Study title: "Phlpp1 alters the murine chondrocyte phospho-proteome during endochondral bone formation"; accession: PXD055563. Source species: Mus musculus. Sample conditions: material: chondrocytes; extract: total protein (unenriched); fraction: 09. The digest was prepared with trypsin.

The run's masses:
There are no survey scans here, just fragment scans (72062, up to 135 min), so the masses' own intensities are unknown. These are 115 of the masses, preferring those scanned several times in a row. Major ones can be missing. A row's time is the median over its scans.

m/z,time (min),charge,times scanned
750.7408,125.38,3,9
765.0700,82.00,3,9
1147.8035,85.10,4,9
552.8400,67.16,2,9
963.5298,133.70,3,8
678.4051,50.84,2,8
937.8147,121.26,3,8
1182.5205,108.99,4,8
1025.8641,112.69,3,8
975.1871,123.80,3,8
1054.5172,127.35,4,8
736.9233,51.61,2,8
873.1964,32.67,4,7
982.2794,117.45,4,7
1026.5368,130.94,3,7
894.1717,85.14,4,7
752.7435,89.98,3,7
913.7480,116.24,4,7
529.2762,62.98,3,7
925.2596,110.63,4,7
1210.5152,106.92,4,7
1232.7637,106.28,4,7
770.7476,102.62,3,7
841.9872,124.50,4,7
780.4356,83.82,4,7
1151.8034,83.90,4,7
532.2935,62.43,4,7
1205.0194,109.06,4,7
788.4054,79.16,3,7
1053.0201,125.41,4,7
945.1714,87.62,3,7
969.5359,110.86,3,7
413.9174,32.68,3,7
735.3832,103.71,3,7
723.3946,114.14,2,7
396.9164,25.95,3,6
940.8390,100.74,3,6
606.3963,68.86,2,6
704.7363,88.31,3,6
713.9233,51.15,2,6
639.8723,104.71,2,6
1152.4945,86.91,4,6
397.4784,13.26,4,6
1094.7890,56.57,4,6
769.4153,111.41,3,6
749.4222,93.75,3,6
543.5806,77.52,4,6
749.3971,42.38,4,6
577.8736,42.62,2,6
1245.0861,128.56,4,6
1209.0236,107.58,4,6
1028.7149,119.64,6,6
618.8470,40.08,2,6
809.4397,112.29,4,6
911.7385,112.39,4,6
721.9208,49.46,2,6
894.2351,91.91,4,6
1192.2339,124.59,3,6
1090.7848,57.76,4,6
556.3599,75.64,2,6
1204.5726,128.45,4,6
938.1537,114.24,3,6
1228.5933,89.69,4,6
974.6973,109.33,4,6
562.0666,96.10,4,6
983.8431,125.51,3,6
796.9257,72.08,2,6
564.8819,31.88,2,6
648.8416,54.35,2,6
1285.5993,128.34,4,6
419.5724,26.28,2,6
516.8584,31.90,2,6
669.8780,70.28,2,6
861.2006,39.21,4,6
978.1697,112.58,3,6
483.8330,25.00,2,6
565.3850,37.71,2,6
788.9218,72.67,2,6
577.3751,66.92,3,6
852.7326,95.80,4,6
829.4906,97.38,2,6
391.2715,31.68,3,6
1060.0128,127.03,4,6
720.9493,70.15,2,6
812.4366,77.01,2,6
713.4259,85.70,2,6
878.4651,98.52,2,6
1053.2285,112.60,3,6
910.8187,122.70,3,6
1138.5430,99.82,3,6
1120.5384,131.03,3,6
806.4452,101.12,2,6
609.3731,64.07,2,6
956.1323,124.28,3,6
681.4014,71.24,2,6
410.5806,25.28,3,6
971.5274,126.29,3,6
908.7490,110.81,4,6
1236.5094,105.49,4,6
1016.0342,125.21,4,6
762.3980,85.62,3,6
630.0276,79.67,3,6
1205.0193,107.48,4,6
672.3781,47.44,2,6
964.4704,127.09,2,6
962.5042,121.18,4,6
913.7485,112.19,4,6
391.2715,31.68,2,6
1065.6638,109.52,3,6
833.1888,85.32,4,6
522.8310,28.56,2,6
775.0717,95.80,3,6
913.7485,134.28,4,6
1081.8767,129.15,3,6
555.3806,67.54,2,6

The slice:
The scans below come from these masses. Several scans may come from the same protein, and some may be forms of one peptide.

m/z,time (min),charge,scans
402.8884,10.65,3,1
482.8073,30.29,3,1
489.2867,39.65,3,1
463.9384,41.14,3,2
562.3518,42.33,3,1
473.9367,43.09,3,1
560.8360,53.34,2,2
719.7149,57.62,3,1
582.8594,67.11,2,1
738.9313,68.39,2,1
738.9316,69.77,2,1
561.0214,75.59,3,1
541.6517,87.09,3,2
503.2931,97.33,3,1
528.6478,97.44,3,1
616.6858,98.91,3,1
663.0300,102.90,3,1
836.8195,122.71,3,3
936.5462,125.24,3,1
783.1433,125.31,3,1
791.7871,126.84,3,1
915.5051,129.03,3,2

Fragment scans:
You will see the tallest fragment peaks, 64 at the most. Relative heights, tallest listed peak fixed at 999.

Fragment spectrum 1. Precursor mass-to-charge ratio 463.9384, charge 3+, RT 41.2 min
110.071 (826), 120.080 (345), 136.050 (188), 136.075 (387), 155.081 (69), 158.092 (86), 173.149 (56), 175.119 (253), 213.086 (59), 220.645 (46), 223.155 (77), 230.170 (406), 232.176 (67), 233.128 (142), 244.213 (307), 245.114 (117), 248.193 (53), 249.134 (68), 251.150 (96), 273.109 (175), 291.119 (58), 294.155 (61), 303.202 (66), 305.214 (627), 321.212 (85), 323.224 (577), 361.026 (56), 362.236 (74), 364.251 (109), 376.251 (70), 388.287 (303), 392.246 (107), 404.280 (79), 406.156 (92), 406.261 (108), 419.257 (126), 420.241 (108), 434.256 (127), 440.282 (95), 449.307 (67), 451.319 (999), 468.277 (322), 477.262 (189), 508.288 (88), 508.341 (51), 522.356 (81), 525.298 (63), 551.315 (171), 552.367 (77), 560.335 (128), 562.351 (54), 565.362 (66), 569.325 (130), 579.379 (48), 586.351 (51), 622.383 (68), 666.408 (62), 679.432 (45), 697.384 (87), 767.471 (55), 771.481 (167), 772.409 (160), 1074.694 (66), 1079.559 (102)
Best match: (+304.21)-YTQAGNK(+304.21)
Est. probability: 0.99
From: Intraflagellar transport protein 140 homolog (Ift140, E9PY46)
Peak assignments:
136.075: imm Y
305.214: cleaved tag
440.282: a1
451.319: y1
468.277: b1
551.315: b2-H2O
565.362: y2
569.325: b2
622.383: y3
697.384: b3

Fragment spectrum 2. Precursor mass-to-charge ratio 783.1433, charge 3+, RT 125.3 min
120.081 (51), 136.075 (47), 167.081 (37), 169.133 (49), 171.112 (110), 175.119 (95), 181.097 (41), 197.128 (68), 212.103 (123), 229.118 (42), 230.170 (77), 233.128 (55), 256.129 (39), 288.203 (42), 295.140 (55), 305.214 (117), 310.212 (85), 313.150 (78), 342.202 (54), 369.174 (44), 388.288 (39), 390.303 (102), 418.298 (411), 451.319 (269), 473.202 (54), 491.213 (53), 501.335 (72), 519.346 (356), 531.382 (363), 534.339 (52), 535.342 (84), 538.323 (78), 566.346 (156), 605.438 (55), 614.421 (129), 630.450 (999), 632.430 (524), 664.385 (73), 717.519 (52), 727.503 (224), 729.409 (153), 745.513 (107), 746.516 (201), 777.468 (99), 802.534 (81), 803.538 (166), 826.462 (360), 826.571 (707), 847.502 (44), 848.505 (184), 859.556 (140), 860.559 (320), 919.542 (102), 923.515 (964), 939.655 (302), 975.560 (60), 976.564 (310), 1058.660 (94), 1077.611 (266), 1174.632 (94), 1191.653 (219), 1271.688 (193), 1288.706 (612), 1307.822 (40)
Best match: (+304.21)-LIVPVLLDASVPPYDK(+304.21)
Est. probability: 0.99
From: Syntaxin-binding protein 2 (Stxbp2, Q64324)
Peak assignments:
136.075: imm Y
169.133: internal VP-CO
197.128: internal VP
229.118: internal LD
305.214: cleaved tag
310.212: internal IVP
342.202: internal LLD
390.303: a1
418.298: b1
451.319: y1
473.202: internal PPYD
531.382: b2
538.323: internal PVLLD
566.346: y2
630.450: b3
727.503: b4
729.409: y3
777.468: p-NH3(3+)
826.462: y4
826.571: b5
923.515: y5
939.655: b6
1307.822: b10-H2O
Another precursor seems to contribute: (+304.21)-LTLLGGPTPNTGAALEFVLR (3+, m/z 782.12): y1 175.119, y2 288.203, b2 519.346, y4 534.339, b3 632.430, b4 745.513, b5 802.534, y7 847.502, b6 859.556, y9 975.560

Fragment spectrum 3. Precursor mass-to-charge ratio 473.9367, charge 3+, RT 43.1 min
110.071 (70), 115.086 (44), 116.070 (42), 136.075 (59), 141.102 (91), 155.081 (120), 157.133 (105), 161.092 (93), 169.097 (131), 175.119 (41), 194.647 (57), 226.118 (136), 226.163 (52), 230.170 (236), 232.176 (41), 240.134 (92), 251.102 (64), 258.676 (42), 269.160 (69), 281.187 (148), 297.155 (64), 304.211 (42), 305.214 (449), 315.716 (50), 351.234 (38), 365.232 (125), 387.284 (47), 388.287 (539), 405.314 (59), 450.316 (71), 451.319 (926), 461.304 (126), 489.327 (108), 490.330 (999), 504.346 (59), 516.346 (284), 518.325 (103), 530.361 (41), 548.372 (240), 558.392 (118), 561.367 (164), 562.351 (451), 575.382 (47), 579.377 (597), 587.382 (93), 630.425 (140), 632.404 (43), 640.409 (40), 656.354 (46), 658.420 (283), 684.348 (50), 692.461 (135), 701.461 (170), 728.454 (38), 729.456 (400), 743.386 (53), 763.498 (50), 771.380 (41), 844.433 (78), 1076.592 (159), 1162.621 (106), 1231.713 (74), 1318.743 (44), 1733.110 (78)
Best match: TSGLRPMEPK(+304.21)
Est. probability: 0.98
From: Glycylpeptide N-tetradecanoyltransferase 2 (Nmt2, O70311)
Peak assignments:
161.092: a2
226.163: y1(2+)
305.214: cleaved tag
451.319: y1
530.361: y2-H2O
548.372: y2
743.386: b7
1231.713: y8
1318.743: y9

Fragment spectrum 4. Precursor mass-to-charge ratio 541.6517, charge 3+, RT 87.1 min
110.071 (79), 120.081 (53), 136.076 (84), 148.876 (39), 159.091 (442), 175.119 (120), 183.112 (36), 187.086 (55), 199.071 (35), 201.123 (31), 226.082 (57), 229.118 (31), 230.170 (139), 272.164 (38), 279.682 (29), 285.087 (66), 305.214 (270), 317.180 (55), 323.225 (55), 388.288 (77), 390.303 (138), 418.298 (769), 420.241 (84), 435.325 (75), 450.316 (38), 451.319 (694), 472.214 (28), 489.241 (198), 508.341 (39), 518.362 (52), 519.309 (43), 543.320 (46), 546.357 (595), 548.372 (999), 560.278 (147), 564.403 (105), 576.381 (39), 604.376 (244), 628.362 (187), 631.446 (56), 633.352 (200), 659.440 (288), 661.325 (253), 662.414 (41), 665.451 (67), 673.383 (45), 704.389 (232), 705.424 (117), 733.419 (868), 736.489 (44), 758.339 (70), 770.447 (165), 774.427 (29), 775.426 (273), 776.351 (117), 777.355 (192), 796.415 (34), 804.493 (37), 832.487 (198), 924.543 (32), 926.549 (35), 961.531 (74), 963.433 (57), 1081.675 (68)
Best match: (+304.21)-LWEVENPK(+304.21)
Est. probability: 0.99
From: WD repeat-containing protein 70 (Wdr70, Q3TWF6)
Peak assignments:
159.091: imm W
201.123: internal EV-CO
229.118: internal EV
305.214: cleaved tag
390.303: a1
418.298: b1
451.319: y1
548.372: y2
576.381: a2
604.376: b2
662.414: y3
705.424: a3
733.419: b3
774.427: y4-NH3
804.493: a4
832.487: b4
961.531: b5
Another precursor seems to contribute: (+304.21)-LQIWDTAGQER (3+, m/z 540.96): y1 175.119, y4 489.241, b2 546.357, y5 560.278, b3 659.440, y6 661.325, y7 776.351

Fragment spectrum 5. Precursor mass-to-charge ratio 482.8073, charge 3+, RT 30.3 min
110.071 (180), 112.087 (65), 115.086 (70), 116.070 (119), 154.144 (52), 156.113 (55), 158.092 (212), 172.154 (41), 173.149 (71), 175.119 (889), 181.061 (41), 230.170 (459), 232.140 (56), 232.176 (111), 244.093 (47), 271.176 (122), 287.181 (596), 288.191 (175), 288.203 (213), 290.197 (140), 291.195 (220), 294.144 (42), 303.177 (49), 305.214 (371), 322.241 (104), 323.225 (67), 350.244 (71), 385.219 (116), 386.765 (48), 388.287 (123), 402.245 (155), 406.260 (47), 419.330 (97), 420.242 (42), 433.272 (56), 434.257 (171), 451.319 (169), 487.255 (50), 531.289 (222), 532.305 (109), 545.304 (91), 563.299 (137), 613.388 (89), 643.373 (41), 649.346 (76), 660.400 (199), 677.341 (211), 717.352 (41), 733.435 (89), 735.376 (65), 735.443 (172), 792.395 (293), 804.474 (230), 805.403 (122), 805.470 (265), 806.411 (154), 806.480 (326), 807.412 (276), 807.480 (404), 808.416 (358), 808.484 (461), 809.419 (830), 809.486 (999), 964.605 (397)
Best match: no peptide assigned

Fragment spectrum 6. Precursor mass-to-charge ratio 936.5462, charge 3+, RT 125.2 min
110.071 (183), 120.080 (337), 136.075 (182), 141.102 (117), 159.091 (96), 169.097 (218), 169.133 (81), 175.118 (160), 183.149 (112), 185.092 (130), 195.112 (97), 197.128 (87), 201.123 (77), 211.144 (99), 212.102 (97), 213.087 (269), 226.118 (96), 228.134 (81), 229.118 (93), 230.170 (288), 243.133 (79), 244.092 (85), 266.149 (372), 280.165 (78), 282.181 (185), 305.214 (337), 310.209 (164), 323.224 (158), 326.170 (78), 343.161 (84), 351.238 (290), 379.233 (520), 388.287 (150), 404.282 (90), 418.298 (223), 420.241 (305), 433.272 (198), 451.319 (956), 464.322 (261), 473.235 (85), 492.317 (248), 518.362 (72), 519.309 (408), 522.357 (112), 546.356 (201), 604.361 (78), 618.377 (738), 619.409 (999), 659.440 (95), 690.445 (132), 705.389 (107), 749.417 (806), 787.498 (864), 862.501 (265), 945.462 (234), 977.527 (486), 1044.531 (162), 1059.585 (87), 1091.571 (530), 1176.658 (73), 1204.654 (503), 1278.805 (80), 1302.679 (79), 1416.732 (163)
Best match: (+304.21)-DVVMLDNLPDLPPALLPAPAK(+304.21)
Est. probability: 0.99
From: RNA polymerase II-associated protein 1 (Rpap1, Q80TE0)
Peak assignments:
141.102: internal PA-CO
169.097: internal PA
183.149: internal LP-CO
185.092: internal PD-CO
195.112: internal PP
201.123: internal LD-CO
211.144: internal LP
213.087: internal PD
228.134: internal NL
229.118: internal LD
266.149: internal PPA
282.181: internal PAL
305.214: cleaved tag
310.209: y3(2+)
326.170: internal LPD
343.161: internal LDN
379.233: internal LPPA
420.241: b1
451.319: y1
492.317: internal PPALL
519.309: b2
522.357: y2
618.377: b3
619.409: y3
690.445: y4
749.417: b4
787.498: y5
862.501: b5
977.527: b6
1091.571: b7
1176.658: a8
1204.654: b8
1278.805: y10
1416.732: b10

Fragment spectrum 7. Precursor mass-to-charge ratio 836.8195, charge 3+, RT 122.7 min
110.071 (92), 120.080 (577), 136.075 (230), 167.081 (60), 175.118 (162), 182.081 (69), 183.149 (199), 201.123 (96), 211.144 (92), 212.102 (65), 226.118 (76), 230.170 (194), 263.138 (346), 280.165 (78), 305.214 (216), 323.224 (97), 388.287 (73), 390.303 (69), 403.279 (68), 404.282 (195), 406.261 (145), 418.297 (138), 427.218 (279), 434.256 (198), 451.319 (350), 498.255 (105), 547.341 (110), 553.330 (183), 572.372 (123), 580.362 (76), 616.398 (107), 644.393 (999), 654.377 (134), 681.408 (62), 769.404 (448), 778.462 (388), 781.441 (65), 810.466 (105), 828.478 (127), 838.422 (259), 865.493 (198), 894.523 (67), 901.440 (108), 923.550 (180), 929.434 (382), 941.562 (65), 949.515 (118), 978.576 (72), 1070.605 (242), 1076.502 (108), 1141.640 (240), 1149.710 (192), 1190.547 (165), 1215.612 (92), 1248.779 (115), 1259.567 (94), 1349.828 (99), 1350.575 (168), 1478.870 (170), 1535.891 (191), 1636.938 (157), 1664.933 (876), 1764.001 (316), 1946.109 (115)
Best match: (+304.21)-EPIPSLEAIYLLSPTEK(+304.21)
Est. probability: 0.99
From: Syntaxin-binding protein 2 (Stxbp2, Q64324)
Peak assignments:
136.075: imm Y
305.214: cleaved tag
406.261: a1
427.218: internal PSLE
434.256: b1
451.319: y1
498.255: internal PSLEA
580.362: y2
616.398: a3
644.393: b3
681.408: y3
778.462: y4
810.466: b5-H2O
828.478: b5
865.493: y5
923.550: b6-H2O
941.562: b6
978.576: y6
1070.605: b7
1141.640: b8

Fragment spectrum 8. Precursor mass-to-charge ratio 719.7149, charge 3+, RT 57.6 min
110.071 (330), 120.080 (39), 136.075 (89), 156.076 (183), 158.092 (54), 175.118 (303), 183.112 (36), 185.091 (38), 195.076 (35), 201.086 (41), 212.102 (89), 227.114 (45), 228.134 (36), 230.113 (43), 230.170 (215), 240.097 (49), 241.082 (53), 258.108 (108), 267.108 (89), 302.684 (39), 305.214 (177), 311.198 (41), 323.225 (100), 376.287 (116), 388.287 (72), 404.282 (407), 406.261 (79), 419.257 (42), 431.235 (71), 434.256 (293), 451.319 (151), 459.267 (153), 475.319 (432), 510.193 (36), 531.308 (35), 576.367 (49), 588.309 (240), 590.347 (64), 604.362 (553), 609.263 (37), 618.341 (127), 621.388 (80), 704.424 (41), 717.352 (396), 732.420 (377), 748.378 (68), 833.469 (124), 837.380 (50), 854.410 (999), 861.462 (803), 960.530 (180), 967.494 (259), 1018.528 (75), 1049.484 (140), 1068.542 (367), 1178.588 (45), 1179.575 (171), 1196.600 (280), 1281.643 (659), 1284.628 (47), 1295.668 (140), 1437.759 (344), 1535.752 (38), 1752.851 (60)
Best match: (+304.21)-VAEQEVQTIHEENVAR via the M+1 peak
Est. probability: 0.99
From: RNA polymerase II-associated protein 1 (Rpap1, Q80TE0)
Peak assignments:
110.071: imm H
158.092: y1-NH3
175.118: y1
201.086: internal AE
212.102: internal QT-H2O
228.134: internal VQ
230.113: internal QT
240.097: internal EQ-H2O
258.108: internal EQ
267.108: internal HE
305.214: cleaved tag
376.287: a1
404.282: b1
459.267: y4
475.319: b2
510.193: internal HEEN
576.367: a3
588.309: y5
604.362: b3
704.424: a4
717.352: y6
732.420: b4
833.469: a5
837.380: y7-NH3
854.410: y7
861.462: b5
960.530: b6
967.494: y8
1068.542: y9
1178.588: y10-H2O
1179.575: y10-NH3
1196.600: y10
1295.668: y11
1535.752: y13-NH3
1752.851: y15

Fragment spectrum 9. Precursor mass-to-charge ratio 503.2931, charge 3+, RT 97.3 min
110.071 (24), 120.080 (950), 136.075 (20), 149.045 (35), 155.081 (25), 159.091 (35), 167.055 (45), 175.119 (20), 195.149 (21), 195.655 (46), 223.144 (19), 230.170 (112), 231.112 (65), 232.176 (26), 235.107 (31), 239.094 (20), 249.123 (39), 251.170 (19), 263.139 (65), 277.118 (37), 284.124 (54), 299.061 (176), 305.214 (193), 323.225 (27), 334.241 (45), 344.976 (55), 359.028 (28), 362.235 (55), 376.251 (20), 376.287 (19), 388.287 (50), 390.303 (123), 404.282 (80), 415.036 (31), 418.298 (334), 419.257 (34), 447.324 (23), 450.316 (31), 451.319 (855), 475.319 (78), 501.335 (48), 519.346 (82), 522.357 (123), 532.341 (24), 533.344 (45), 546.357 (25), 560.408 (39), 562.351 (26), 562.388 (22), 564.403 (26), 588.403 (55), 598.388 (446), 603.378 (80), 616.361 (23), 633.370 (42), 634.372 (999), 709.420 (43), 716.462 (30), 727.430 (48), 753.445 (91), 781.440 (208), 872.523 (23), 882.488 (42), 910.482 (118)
Best match: (+304.21)-ITDFEFK(+304.21)
Est. probability: 0.99
From: MOB kinase activator 2 (Mob2, Q8VI63)
Peak assignments:
120.080: imm F
249.123: internal FE-CO
277.118: internal FE
305.214: cleaved tag
390.303: a1
418.298: b1
451.319: y1
501.335: b2-H2O
519.346: b2
598.388: y2
616.361: b3-H2O
634.372: b3
709.420: y3-H2O
727.430: y3
753.445: a4
781.440: b4
882.488: a5
910.482: b5

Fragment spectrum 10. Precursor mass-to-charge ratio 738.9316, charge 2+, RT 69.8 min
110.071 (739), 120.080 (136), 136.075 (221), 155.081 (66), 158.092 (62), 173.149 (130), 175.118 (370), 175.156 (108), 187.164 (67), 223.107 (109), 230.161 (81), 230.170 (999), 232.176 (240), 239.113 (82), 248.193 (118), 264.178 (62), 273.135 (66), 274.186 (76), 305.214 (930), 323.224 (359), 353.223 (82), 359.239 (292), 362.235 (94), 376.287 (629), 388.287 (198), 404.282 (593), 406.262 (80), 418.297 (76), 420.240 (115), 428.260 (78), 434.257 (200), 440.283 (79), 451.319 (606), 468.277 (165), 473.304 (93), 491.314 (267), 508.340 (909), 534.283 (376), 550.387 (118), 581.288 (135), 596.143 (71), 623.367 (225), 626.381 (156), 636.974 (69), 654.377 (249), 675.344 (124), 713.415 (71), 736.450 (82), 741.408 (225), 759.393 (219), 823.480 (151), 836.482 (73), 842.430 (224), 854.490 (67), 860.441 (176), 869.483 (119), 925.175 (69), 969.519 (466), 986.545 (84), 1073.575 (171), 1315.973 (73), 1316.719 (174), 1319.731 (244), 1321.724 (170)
Best match: (+304.21)-VSYSLN(+0.98)GK(+304.21)
Est. probability: 0.99
From: Neuropilin-2 (Nrp2, O35375)
Peak assignments:
136.075: imm Y
305.214: cleaved tag
376.287: a1
404.282: b1
451.319: y1
473.304: b2-H2O
491.314: b2
508.340: y2
623.367: y3
626.381: a3
654.377: b3
713.415: a4
736.450: y4
741.408: b4
823.480: y5
836.482: b5-H2O
854.490: b5
969.519: b6
986.545: y6
1073.575: y7

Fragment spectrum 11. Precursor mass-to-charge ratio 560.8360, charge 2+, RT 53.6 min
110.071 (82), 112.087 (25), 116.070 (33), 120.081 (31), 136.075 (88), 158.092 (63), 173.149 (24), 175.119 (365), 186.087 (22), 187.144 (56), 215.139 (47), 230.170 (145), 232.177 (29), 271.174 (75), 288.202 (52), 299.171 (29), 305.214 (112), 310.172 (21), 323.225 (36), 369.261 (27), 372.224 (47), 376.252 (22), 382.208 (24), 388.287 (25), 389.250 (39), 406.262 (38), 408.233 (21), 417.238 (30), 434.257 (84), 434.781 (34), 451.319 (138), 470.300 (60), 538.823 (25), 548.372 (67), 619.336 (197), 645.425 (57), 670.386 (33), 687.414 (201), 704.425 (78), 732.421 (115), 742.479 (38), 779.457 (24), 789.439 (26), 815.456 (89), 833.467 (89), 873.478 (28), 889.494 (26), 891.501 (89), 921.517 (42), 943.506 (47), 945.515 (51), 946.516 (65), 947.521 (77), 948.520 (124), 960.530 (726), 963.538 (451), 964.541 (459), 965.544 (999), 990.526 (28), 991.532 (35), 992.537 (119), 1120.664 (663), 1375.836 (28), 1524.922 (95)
Best match: (+304.21)-EQGITLR
Est. probability: 0.99
From: Mitotic spindle assembly checkpoint protein MAD2A (Mad2l1, Q9Z1B5)
Peak assignments:
112.087: imm R-NH3
158.092: y1-NH3
175.119: y1
271.174: y2-NH3
288.202: y2
299.171: internal QGI
305.214: cleaved tag
372.224: y3-NH3
389.250: y3
406.262: a1
434.257: b1
619.336: b3
670.386: y6-NH3
687.414: y6
704.425: a4
732.421: b4
815.456: b5-H2O
833.467: b5
1120.664: p

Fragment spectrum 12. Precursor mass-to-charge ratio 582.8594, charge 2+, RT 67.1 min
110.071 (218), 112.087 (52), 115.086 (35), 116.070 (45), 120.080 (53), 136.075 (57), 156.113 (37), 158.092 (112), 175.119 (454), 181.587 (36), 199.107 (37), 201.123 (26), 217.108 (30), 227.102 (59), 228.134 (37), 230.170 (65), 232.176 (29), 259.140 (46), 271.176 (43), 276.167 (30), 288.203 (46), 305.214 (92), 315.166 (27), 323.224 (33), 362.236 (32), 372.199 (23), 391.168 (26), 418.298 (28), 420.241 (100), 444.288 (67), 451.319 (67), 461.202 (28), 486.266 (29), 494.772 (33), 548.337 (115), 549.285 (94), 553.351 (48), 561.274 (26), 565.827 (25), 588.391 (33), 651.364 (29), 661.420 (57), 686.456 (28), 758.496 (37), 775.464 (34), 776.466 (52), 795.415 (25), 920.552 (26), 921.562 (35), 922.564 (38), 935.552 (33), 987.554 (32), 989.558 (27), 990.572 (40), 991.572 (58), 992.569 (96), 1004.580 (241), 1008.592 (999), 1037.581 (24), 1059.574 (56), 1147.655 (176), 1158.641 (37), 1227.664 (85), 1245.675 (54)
Best match: (+304.21)-GVSLNLTR via the M+1 peak
Est. probability: 0.99
From: Dual specificity tyrosine-phosphorylation-regulated kinase 1A (Dyrk1a, Q61214) (or a close relative)
Peak assignments:
112.087: imm R-NH3
158.092: y1-NH3
175.119: y1
259.140: y2-NH3
276.167: y2
305.214: cleaved tag
362.236: b1
486.266: y4-NH3
548.337: b3
661.420: b4
775.464: b5
776.466: b5 M+1

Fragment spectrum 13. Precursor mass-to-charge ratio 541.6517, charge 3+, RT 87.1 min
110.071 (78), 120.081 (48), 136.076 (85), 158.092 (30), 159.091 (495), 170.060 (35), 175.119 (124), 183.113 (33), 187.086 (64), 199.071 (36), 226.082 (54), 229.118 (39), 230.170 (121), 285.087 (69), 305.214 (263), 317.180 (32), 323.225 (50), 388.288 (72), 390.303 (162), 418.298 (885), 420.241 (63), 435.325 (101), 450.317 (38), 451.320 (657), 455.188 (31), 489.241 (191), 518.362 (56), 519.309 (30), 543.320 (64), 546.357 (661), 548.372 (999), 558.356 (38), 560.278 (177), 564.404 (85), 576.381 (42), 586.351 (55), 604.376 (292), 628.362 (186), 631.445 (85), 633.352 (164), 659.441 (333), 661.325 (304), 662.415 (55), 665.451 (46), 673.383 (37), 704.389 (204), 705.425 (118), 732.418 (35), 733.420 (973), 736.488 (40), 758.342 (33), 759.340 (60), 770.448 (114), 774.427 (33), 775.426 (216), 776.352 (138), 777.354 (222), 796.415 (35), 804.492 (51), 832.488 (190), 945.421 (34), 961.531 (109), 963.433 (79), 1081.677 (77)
Same precursor as scan 4 and at about the same time. Shared peaks include scan 4's b1, b2, b3, b4, b5, y1, y2 and y3.
Best match: (+304.21)-LWEVENPK(+304.21)
Est. probability: 0.99
From: WD repeat-containing protein 70 (Wdr70, Q3TWF6)
Peak assignments:
159.091: imm W
229.118: internal EV
305.214: cleaved tag
390.303: a1
418.298: b1
451.320: y1
548.372: y2
576.381: a2
604.376: b2
662.415: y3
705.425: a3
733.420: b3
774.427: y4-NH3
804.492: a4
832.488: b4
961.531: b5
Another precursor seems to contribute: (+304.21)-LQIWDTAGQER (3+, m/z 540.96): y1 175.119, y4 489.241, b2 546.357, y5 560.278, b3 659.441, y6 661.325, y7 776.352

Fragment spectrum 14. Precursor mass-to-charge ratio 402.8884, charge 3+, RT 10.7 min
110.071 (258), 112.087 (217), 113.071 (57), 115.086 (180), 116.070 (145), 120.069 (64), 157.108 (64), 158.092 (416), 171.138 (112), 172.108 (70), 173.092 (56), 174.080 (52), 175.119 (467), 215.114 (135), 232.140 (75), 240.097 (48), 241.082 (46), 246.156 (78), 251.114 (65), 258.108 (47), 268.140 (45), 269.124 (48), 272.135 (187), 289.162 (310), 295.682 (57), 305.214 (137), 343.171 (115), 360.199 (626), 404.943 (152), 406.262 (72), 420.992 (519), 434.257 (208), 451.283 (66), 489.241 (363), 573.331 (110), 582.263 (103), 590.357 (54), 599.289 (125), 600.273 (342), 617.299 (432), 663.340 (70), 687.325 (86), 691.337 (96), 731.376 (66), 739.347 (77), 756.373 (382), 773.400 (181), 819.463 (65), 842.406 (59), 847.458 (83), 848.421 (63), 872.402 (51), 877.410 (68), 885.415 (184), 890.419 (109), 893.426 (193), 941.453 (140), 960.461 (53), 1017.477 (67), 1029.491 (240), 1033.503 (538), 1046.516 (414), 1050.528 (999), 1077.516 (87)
Best match: (+304.21)-ERQEAGGR
Est. probability: 0.99
From: GTP-binding protein 1 (Gtpbp1, O08582)
Peak assignments:
112.087: imm R-NH3
157.108: y1-H2O
158.092: y1-NH3
175.119: y1
215.114: y2-NH3
232.140: y2
240.097: internal QE-H2O
258.108: internal QE
272.135: y3-NH3
289.162: y3
295.682: b2(2+)
305.214: cleaved tag
343.171: y4-NH3
360.199: y4
406.262: a1
434.257: b1
489.241: y5
573.331: b2-NH3
590.357: b2
599.289: y6-H2O
600.273: y6-NH3
617.299: y6
756.373: y7-NH3
773.400: y7
819.463: a4
847.458: b4

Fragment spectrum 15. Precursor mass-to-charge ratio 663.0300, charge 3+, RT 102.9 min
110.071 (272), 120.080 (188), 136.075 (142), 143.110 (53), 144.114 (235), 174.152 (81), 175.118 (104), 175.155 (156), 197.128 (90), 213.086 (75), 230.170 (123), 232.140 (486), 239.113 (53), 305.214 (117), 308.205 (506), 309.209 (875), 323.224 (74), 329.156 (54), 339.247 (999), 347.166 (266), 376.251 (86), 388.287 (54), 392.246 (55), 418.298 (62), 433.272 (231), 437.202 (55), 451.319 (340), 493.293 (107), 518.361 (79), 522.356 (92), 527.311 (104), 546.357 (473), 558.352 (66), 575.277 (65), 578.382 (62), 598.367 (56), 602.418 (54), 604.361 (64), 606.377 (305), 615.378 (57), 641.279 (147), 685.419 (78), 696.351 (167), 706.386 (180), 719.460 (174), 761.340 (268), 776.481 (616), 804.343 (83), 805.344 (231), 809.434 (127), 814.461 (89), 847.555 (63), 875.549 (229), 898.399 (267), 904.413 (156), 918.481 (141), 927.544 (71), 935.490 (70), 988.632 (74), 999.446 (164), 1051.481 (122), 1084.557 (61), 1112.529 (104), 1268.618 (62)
Best match: (+304.21)-STLLGVLTHGELDN(+0.98)GR
Est. probability: 0.99
From: GTP-binding protein 1 (Gtpbp1, O08582)
Peak assignments:
110.071: imm H
175.118: y1
232.140: y2
305.214: cleaved tag
329.156: y3-H2O
347.166: y3
392.246: b1
493.293: b2
575.277: y5
578.382: a3
606.377: b3
719.460: b4
761.340: y7
776.481: b5
847.555: a6
875.549: b6
898.399: y8
988.632: b7
999.446: y9
1112.529: y10
1268.618: y12

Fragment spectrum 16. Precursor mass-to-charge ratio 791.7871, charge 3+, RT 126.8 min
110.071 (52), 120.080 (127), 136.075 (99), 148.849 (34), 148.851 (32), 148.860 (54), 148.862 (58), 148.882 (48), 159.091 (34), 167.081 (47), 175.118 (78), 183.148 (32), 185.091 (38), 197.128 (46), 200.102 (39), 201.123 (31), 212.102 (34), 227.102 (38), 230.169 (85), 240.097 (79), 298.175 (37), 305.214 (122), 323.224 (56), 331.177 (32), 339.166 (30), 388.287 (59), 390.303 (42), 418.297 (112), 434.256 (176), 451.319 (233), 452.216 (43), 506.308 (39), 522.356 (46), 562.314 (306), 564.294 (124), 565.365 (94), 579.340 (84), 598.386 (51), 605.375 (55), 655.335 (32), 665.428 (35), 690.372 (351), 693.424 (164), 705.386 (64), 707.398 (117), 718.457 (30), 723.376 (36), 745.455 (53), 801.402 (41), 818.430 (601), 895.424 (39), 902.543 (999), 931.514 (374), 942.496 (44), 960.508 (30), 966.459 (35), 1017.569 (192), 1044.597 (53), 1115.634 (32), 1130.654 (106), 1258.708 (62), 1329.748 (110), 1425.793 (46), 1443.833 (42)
Best match: (+304.21)-EQQQLLAQLDPSLVAFLR
Est. probability: 0.99
From: RNA polymerase II-associated protein 1 (Rpap1, Q80TE0)
Peak assignments:
120.080: imm F
167.081: internal PS-H2O
175.118: y1
185.091: internal PS
200.102: internal AQ
201.123: internal SL
298.175: internal PSL
305.214: cleaved tag
434.256: b1
506.308: y4
562.314: b2
605.375: y5
690.372: b3
718.457: y6
801.402: b4-NH3
818.430: b4
902.543: y8
931.514: b5
1017.569: y9
1044.597: b6
1115.634: b7
1130.654: y10
1258.708: y11
1329.748: y12
1425.793: y13-NH3

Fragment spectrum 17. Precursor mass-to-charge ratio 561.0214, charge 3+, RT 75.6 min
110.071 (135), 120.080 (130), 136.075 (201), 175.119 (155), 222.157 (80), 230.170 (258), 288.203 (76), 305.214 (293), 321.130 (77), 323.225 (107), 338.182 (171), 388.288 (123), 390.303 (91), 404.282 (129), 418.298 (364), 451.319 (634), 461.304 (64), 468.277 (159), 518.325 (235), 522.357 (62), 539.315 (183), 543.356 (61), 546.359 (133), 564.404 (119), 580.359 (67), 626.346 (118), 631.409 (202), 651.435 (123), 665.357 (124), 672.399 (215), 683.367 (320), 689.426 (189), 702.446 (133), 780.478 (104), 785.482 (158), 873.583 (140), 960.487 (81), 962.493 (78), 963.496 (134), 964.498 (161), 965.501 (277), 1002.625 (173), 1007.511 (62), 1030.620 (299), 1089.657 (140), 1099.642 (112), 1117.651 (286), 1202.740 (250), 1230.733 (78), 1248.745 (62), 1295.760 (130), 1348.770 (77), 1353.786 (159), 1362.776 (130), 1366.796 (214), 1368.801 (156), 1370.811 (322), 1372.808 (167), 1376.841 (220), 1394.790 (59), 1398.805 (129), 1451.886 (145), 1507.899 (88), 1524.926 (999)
Best match: (+304.21)-RVELVESLK(+304.21)
Est. probability: 0.98
From: Lipid droplet-regulating VLDL assembly factor AUP1 (Aup1, P70295)
Peak assignments:
305.214: cleaved tag
451.319: y1
543.356: b2-NH3
564.404: y2
651.435: y3
672.399: b3-NH3
689.426: b3
780.478: y4
785.482: b4-NH3
1002.625: a6
1030.620: b6
1089.657: a7
1099.642: b7-H2O
1117.651: b7
1202.740: y8-H2O
1230.733: b8

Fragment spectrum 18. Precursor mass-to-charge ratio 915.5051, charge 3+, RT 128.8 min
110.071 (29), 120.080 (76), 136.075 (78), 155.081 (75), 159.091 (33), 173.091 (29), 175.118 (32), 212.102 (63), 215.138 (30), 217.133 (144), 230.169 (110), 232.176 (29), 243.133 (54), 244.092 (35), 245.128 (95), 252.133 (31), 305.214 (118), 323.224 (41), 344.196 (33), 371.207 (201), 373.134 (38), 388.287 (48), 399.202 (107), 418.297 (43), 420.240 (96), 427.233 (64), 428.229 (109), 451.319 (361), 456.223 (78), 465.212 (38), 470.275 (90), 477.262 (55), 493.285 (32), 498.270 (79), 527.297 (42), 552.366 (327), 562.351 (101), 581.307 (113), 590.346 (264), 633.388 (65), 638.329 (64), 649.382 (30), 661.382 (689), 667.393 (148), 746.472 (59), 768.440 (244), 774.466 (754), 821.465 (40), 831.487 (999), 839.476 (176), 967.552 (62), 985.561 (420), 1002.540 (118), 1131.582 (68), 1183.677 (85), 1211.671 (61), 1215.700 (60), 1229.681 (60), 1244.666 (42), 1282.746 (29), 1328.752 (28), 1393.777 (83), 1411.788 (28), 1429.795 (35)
Best match: (+304.21)-DGLALGPGPFVTALEYATDTK(+304.21)
Est. probability: 0.99
From: Haloacid dehalogenase-like hydrolase domain-containing protein 2 (Hdhd2, Q3UGR5)
Peak assignments:
120.080: imm F
136.075: imm Y
155.081: internal GP
173.091: internal TA
212.102: internal GPG
215.138: internal LE-CO
217.133: internal PF-CO
243.133: internal LE
245.128: internal PF
252.133: internal PGP
305.214: cleaved tag
344.196: internal PFV
399.202: internal PGPF
420.240: b1
451.319: y1
477.262: b2
498.270: internal PGPFV
552.366: y2
562.351: a3
590.346: b3
633.388: a4
649.382: y3-H2O
661.382: b4
667.393: y3
746.472: a5
768.440: y4
774.466: b5
821.465: y5-H2O
831.487: b6
839.476: y5
967.552: b8-H2O
985.561: b8
1002.540: y6
1131.582: y7
1211.671: b10-H2O
1229.681: b10
1244.666: y8
1328.752: b11
1411.788: b12-H2O
1429.795: b12

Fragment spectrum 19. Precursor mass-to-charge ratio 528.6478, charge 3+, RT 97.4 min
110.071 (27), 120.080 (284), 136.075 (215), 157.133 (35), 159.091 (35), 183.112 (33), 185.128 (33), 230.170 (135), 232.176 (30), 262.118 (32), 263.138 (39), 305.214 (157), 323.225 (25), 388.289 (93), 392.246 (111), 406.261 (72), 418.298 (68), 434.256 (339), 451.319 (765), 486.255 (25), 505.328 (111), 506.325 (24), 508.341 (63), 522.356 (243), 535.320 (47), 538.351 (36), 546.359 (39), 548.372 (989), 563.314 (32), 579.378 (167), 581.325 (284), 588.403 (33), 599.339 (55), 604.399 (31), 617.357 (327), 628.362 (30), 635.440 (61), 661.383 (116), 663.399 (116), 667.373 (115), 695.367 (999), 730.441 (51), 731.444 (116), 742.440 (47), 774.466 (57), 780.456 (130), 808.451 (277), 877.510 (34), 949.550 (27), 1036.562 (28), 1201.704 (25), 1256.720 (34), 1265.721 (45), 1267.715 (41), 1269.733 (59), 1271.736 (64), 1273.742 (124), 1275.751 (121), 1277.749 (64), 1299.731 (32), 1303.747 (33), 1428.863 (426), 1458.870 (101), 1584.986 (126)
Best match: (+304.21)-EFNLLDPK(+304.21)
Est. probability: 0.90
Lower-ranked matches: (+304.21)-EFNLIDPK(+304.21) 0.05
The I/L forms fit the peaks equally well.
From: MOB kinase activator 2 (Mob2, Q8VI63) (or a close relative)
Peak assignments for the first candidate:
120.080: imm F
262.118: internal FN
305.214: cleaved tag
406.261: a1
434.256: b1
451.319: y1
548.372: y2
563.314: b2-H2O
581.325: b2
663.399: y3
667.373: a3
695.367: b3
780.456: a4
808.451: b4
1036.562: b6
Another precursor seems to contribute: (+304.21)-SPQLFALAK(+304.21) (3+, m/z 528.33): y2 522.356, b3 617.357, y3 635.440, b4 730.441, b5 877.510

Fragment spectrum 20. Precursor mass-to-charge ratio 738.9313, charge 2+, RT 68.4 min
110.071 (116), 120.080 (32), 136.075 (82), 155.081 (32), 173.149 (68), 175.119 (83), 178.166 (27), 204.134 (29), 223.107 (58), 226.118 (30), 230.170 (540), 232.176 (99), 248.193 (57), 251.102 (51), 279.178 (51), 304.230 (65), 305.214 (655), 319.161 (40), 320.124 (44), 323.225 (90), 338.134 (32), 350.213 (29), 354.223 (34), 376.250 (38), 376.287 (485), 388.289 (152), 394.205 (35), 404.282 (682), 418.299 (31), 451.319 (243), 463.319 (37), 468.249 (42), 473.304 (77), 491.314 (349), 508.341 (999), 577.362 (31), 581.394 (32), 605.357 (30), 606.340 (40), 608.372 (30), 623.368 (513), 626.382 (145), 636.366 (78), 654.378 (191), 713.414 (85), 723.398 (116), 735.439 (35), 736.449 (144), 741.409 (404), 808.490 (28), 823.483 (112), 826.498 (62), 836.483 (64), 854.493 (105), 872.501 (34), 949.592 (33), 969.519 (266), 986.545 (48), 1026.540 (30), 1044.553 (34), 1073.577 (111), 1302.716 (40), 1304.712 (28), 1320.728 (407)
Same precursor as scan 10. Shared peaks include scan 10's b6, y1, y2, y3, y4, y5, y6 and y7.
Best match: (+304.21)-VSYSLN(+0.98)GK(+304.21)
Est. probability: 0.99
From: Neuropilin-2 (Nrp2, O35375)
Peak assignments:
136.075: imm Y
223.107: internal SY-CO
251.102: internal SY
305.214: cleaved tag
320.124: internal SYS-H2O
338.134: internal SYS
376.287: a1
404.282: b1
451.319: y1
463.319: a2
473.304: b2-H2O
491.314: b2
508.341: y2
605.357: y3-H2O
606.340: y3-NH3
623.368: y3
626.382: a3
636.366: b3-H2O
654.378: b3
713.414: a4
723.398: b4-H2O
736.449: y4
741.409: b4
823.483: y5
826.498: a5
836.483: b5-H2O
854.493: b5
969.519: b6
986.545: y6
1026.540: b7
1073.577: y7

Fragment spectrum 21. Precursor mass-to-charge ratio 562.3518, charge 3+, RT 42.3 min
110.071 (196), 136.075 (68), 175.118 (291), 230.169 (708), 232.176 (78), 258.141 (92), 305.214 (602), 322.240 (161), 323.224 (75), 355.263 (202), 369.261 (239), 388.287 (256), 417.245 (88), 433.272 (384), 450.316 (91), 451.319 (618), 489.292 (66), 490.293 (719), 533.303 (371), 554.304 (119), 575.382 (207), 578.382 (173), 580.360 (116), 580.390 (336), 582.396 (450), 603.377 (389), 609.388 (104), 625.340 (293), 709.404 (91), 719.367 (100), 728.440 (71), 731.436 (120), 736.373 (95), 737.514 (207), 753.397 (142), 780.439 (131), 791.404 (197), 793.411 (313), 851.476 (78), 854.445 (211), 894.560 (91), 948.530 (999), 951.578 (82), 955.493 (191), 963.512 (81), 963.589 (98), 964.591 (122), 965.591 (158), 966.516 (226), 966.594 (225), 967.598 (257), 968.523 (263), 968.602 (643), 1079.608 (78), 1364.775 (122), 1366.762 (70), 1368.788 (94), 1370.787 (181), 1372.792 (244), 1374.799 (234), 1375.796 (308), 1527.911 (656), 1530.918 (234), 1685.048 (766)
Best match: (+304.21)-K(+304.21)PAAEEK(+304.21)
Est. probability: 0.99
From: MOB kinase activator 2 (Mob2, Q8VI63)
Peak assignments:
305.214: cleaved tag
369.261: b1(2+)
451.319: y1
580.360: y2
709.404: y3
737.514: b1
780.439: y4
851.476: y5
948.530: y6

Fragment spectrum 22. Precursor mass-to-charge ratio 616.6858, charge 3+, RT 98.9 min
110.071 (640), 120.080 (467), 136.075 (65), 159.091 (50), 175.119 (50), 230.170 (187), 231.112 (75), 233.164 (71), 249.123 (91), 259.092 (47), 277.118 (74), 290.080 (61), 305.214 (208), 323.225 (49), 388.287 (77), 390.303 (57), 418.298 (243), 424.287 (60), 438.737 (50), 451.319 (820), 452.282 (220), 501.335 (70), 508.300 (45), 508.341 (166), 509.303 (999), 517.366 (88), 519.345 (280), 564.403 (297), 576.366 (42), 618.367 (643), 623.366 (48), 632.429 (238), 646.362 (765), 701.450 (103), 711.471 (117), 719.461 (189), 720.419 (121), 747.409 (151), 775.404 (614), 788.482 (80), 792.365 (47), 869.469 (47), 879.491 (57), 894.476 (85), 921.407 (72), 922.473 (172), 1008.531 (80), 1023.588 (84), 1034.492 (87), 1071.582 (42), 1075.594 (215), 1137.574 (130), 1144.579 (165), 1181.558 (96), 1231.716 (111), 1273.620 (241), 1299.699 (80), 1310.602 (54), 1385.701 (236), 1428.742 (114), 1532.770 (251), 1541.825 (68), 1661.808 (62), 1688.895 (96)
Best match: (+304.21)-LTLSC(+57.02)EEFIK(+304.21)
Est. probability: 0.99
From: Persulfide dioxygenase ETHE1, mitochondrial (Ethe1, Q9DCM0)
Peak assignments:
120.080: imm F
305.214: cleaved tag
390.303: a1
418.298: b1
451.319: y1
501.335: b2-H2O
519.345: b2
564.403: y2
632.429: b3
701.450: b4-H2O
711.471: y3
719.461: b4
879.491: b5
1008.531: b6
1137.574: b7

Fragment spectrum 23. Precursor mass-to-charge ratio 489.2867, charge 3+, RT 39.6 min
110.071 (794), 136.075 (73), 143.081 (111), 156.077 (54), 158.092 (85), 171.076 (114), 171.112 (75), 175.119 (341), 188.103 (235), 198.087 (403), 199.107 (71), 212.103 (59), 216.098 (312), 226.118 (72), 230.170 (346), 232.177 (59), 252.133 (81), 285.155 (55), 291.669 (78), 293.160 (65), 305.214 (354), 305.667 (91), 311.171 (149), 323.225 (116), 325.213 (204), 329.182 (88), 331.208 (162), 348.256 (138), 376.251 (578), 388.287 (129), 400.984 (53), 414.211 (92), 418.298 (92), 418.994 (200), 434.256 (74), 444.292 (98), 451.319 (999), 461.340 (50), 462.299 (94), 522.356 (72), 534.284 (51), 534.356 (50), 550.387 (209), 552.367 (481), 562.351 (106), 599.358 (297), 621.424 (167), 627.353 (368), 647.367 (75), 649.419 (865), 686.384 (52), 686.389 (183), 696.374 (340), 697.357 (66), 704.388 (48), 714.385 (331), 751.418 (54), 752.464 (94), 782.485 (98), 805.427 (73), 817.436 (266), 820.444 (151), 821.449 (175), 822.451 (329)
Best match: (+304.21)-ANHSMAVK(+304.21)
Est. probability: 0.99
From: Testis-expressed protein 30 (Tex30, Q3TUU5)
Peak assignments:
110.071: imm H
305.214: cleaved tag
305.667: b3-NH3(2+)
348.256: a1
376.251: b1
414.211: b5-H2O(2+)
451.319: y1
462.299: a2
550.387: y2
599.358: a3
621.424: y3
627.353: b3
686.389: a4
696.374: b4-H2O
697.357: b4-NH3
714.385: b4
752.464: y4

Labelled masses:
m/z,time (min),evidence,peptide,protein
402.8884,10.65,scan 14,(+304.21)-ERQEAGGR,Gtpbp1
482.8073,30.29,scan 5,unknown,-
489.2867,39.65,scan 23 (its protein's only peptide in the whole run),(+304.21)-ANHSMAVK(+304.21),Tex30 (rests on one peptide)
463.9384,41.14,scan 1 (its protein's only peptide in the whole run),(+304.21)-YTQAGNK(+304.21),Ift140 (rests on one peptide)
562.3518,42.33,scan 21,(+304.21)-K(+304.21)PAAEEK(+304.21),Mob2
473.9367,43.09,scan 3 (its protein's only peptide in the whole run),TSGLRPMEPK(+304.21),Nmt2 (rests on one peptide)
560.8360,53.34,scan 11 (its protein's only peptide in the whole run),(+304.21)-EQGITLR,Mad2l1 (rests on one peptide)
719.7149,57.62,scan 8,(+304.21)-VAEQEVQTIHEENVAR via the M+1 peak,Rpap1
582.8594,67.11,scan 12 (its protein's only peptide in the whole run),(+304.21)-GVSLNLTR via the M+1 peak,Dyrk1a (or a close relative) (rests on one peptide)
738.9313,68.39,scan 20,(+304.21)-VSYSLN(+0.98)GK(+304.21),Nrp2
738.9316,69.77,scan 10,(+304.21)-VSYSLN(+0.98)GK(+304.21),Nrp2
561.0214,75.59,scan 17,(+304.21)-RVELVESLK(+304.21),Aup1
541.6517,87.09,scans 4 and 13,(+304.21)-LWEVENPK(+304.21),Wdr70
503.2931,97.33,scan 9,(+304.21)-ITDFEFK(+304.21),Mob2
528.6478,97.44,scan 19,(+304.21)-EFNLLDPK(+304.21),Mob2 (or a close relative)
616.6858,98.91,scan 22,(+304.21)-LTLSC(+57.02)EEFIK(+304.21),Ethe1
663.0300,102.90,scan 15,(+304.21)-STLLGVLTHGELDN(+0.98)GR,Gtpbp1
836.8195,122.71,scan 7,(+304.21)-EPIPSLEAIYLLSPTEK(+304.21),Stxbp2
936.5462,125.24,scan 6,(+304.21)-DVVMLDNLPDLPPALLPAPAK(+304.21),Rpap1
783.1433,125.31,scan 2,(+304.21)-LIVPVLLDASVPPYDK(+304.21),Stxbp2
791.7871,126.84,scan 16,(+304.21)-EQQQLLAQLDPSLVAFLR,Rpap1
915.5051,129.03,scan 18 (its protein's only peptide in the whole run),(+304.21)-DGLALGPGPFVTALEYATDTK(+304.21),Hdhd2 (rests on one peptide)

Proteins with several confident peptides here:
- Scans 2 and 7: 2 peptides of Syntaxin-binding protein 2 (Stxbp2, Q64324). These scans cover residues 66-82 and 388-403 of its 593 residues.
- Scans 6, 8 and 16: 3 peptides of RNA polymerase II-associated protein 1 (Rpap1, Q80TE0). These scans cover residues 55-75, 219-234 and 246-263 of its 1409 residues.
- Scans 9, 19 and 21: 3 peptides of MOB kinase activator 2 (Mob2, Q8VI63). These scans cover residues 16-22, 35-41 and 188-195 of its 235 residues. 1 of the peptides could also come from a close relative.
- Scans 14 and 15: 2 peptides of GTP-binding protein 1 (Gtpbp1, O08582). These scans cover residues 136-143 and 174-189 of its 668 residues.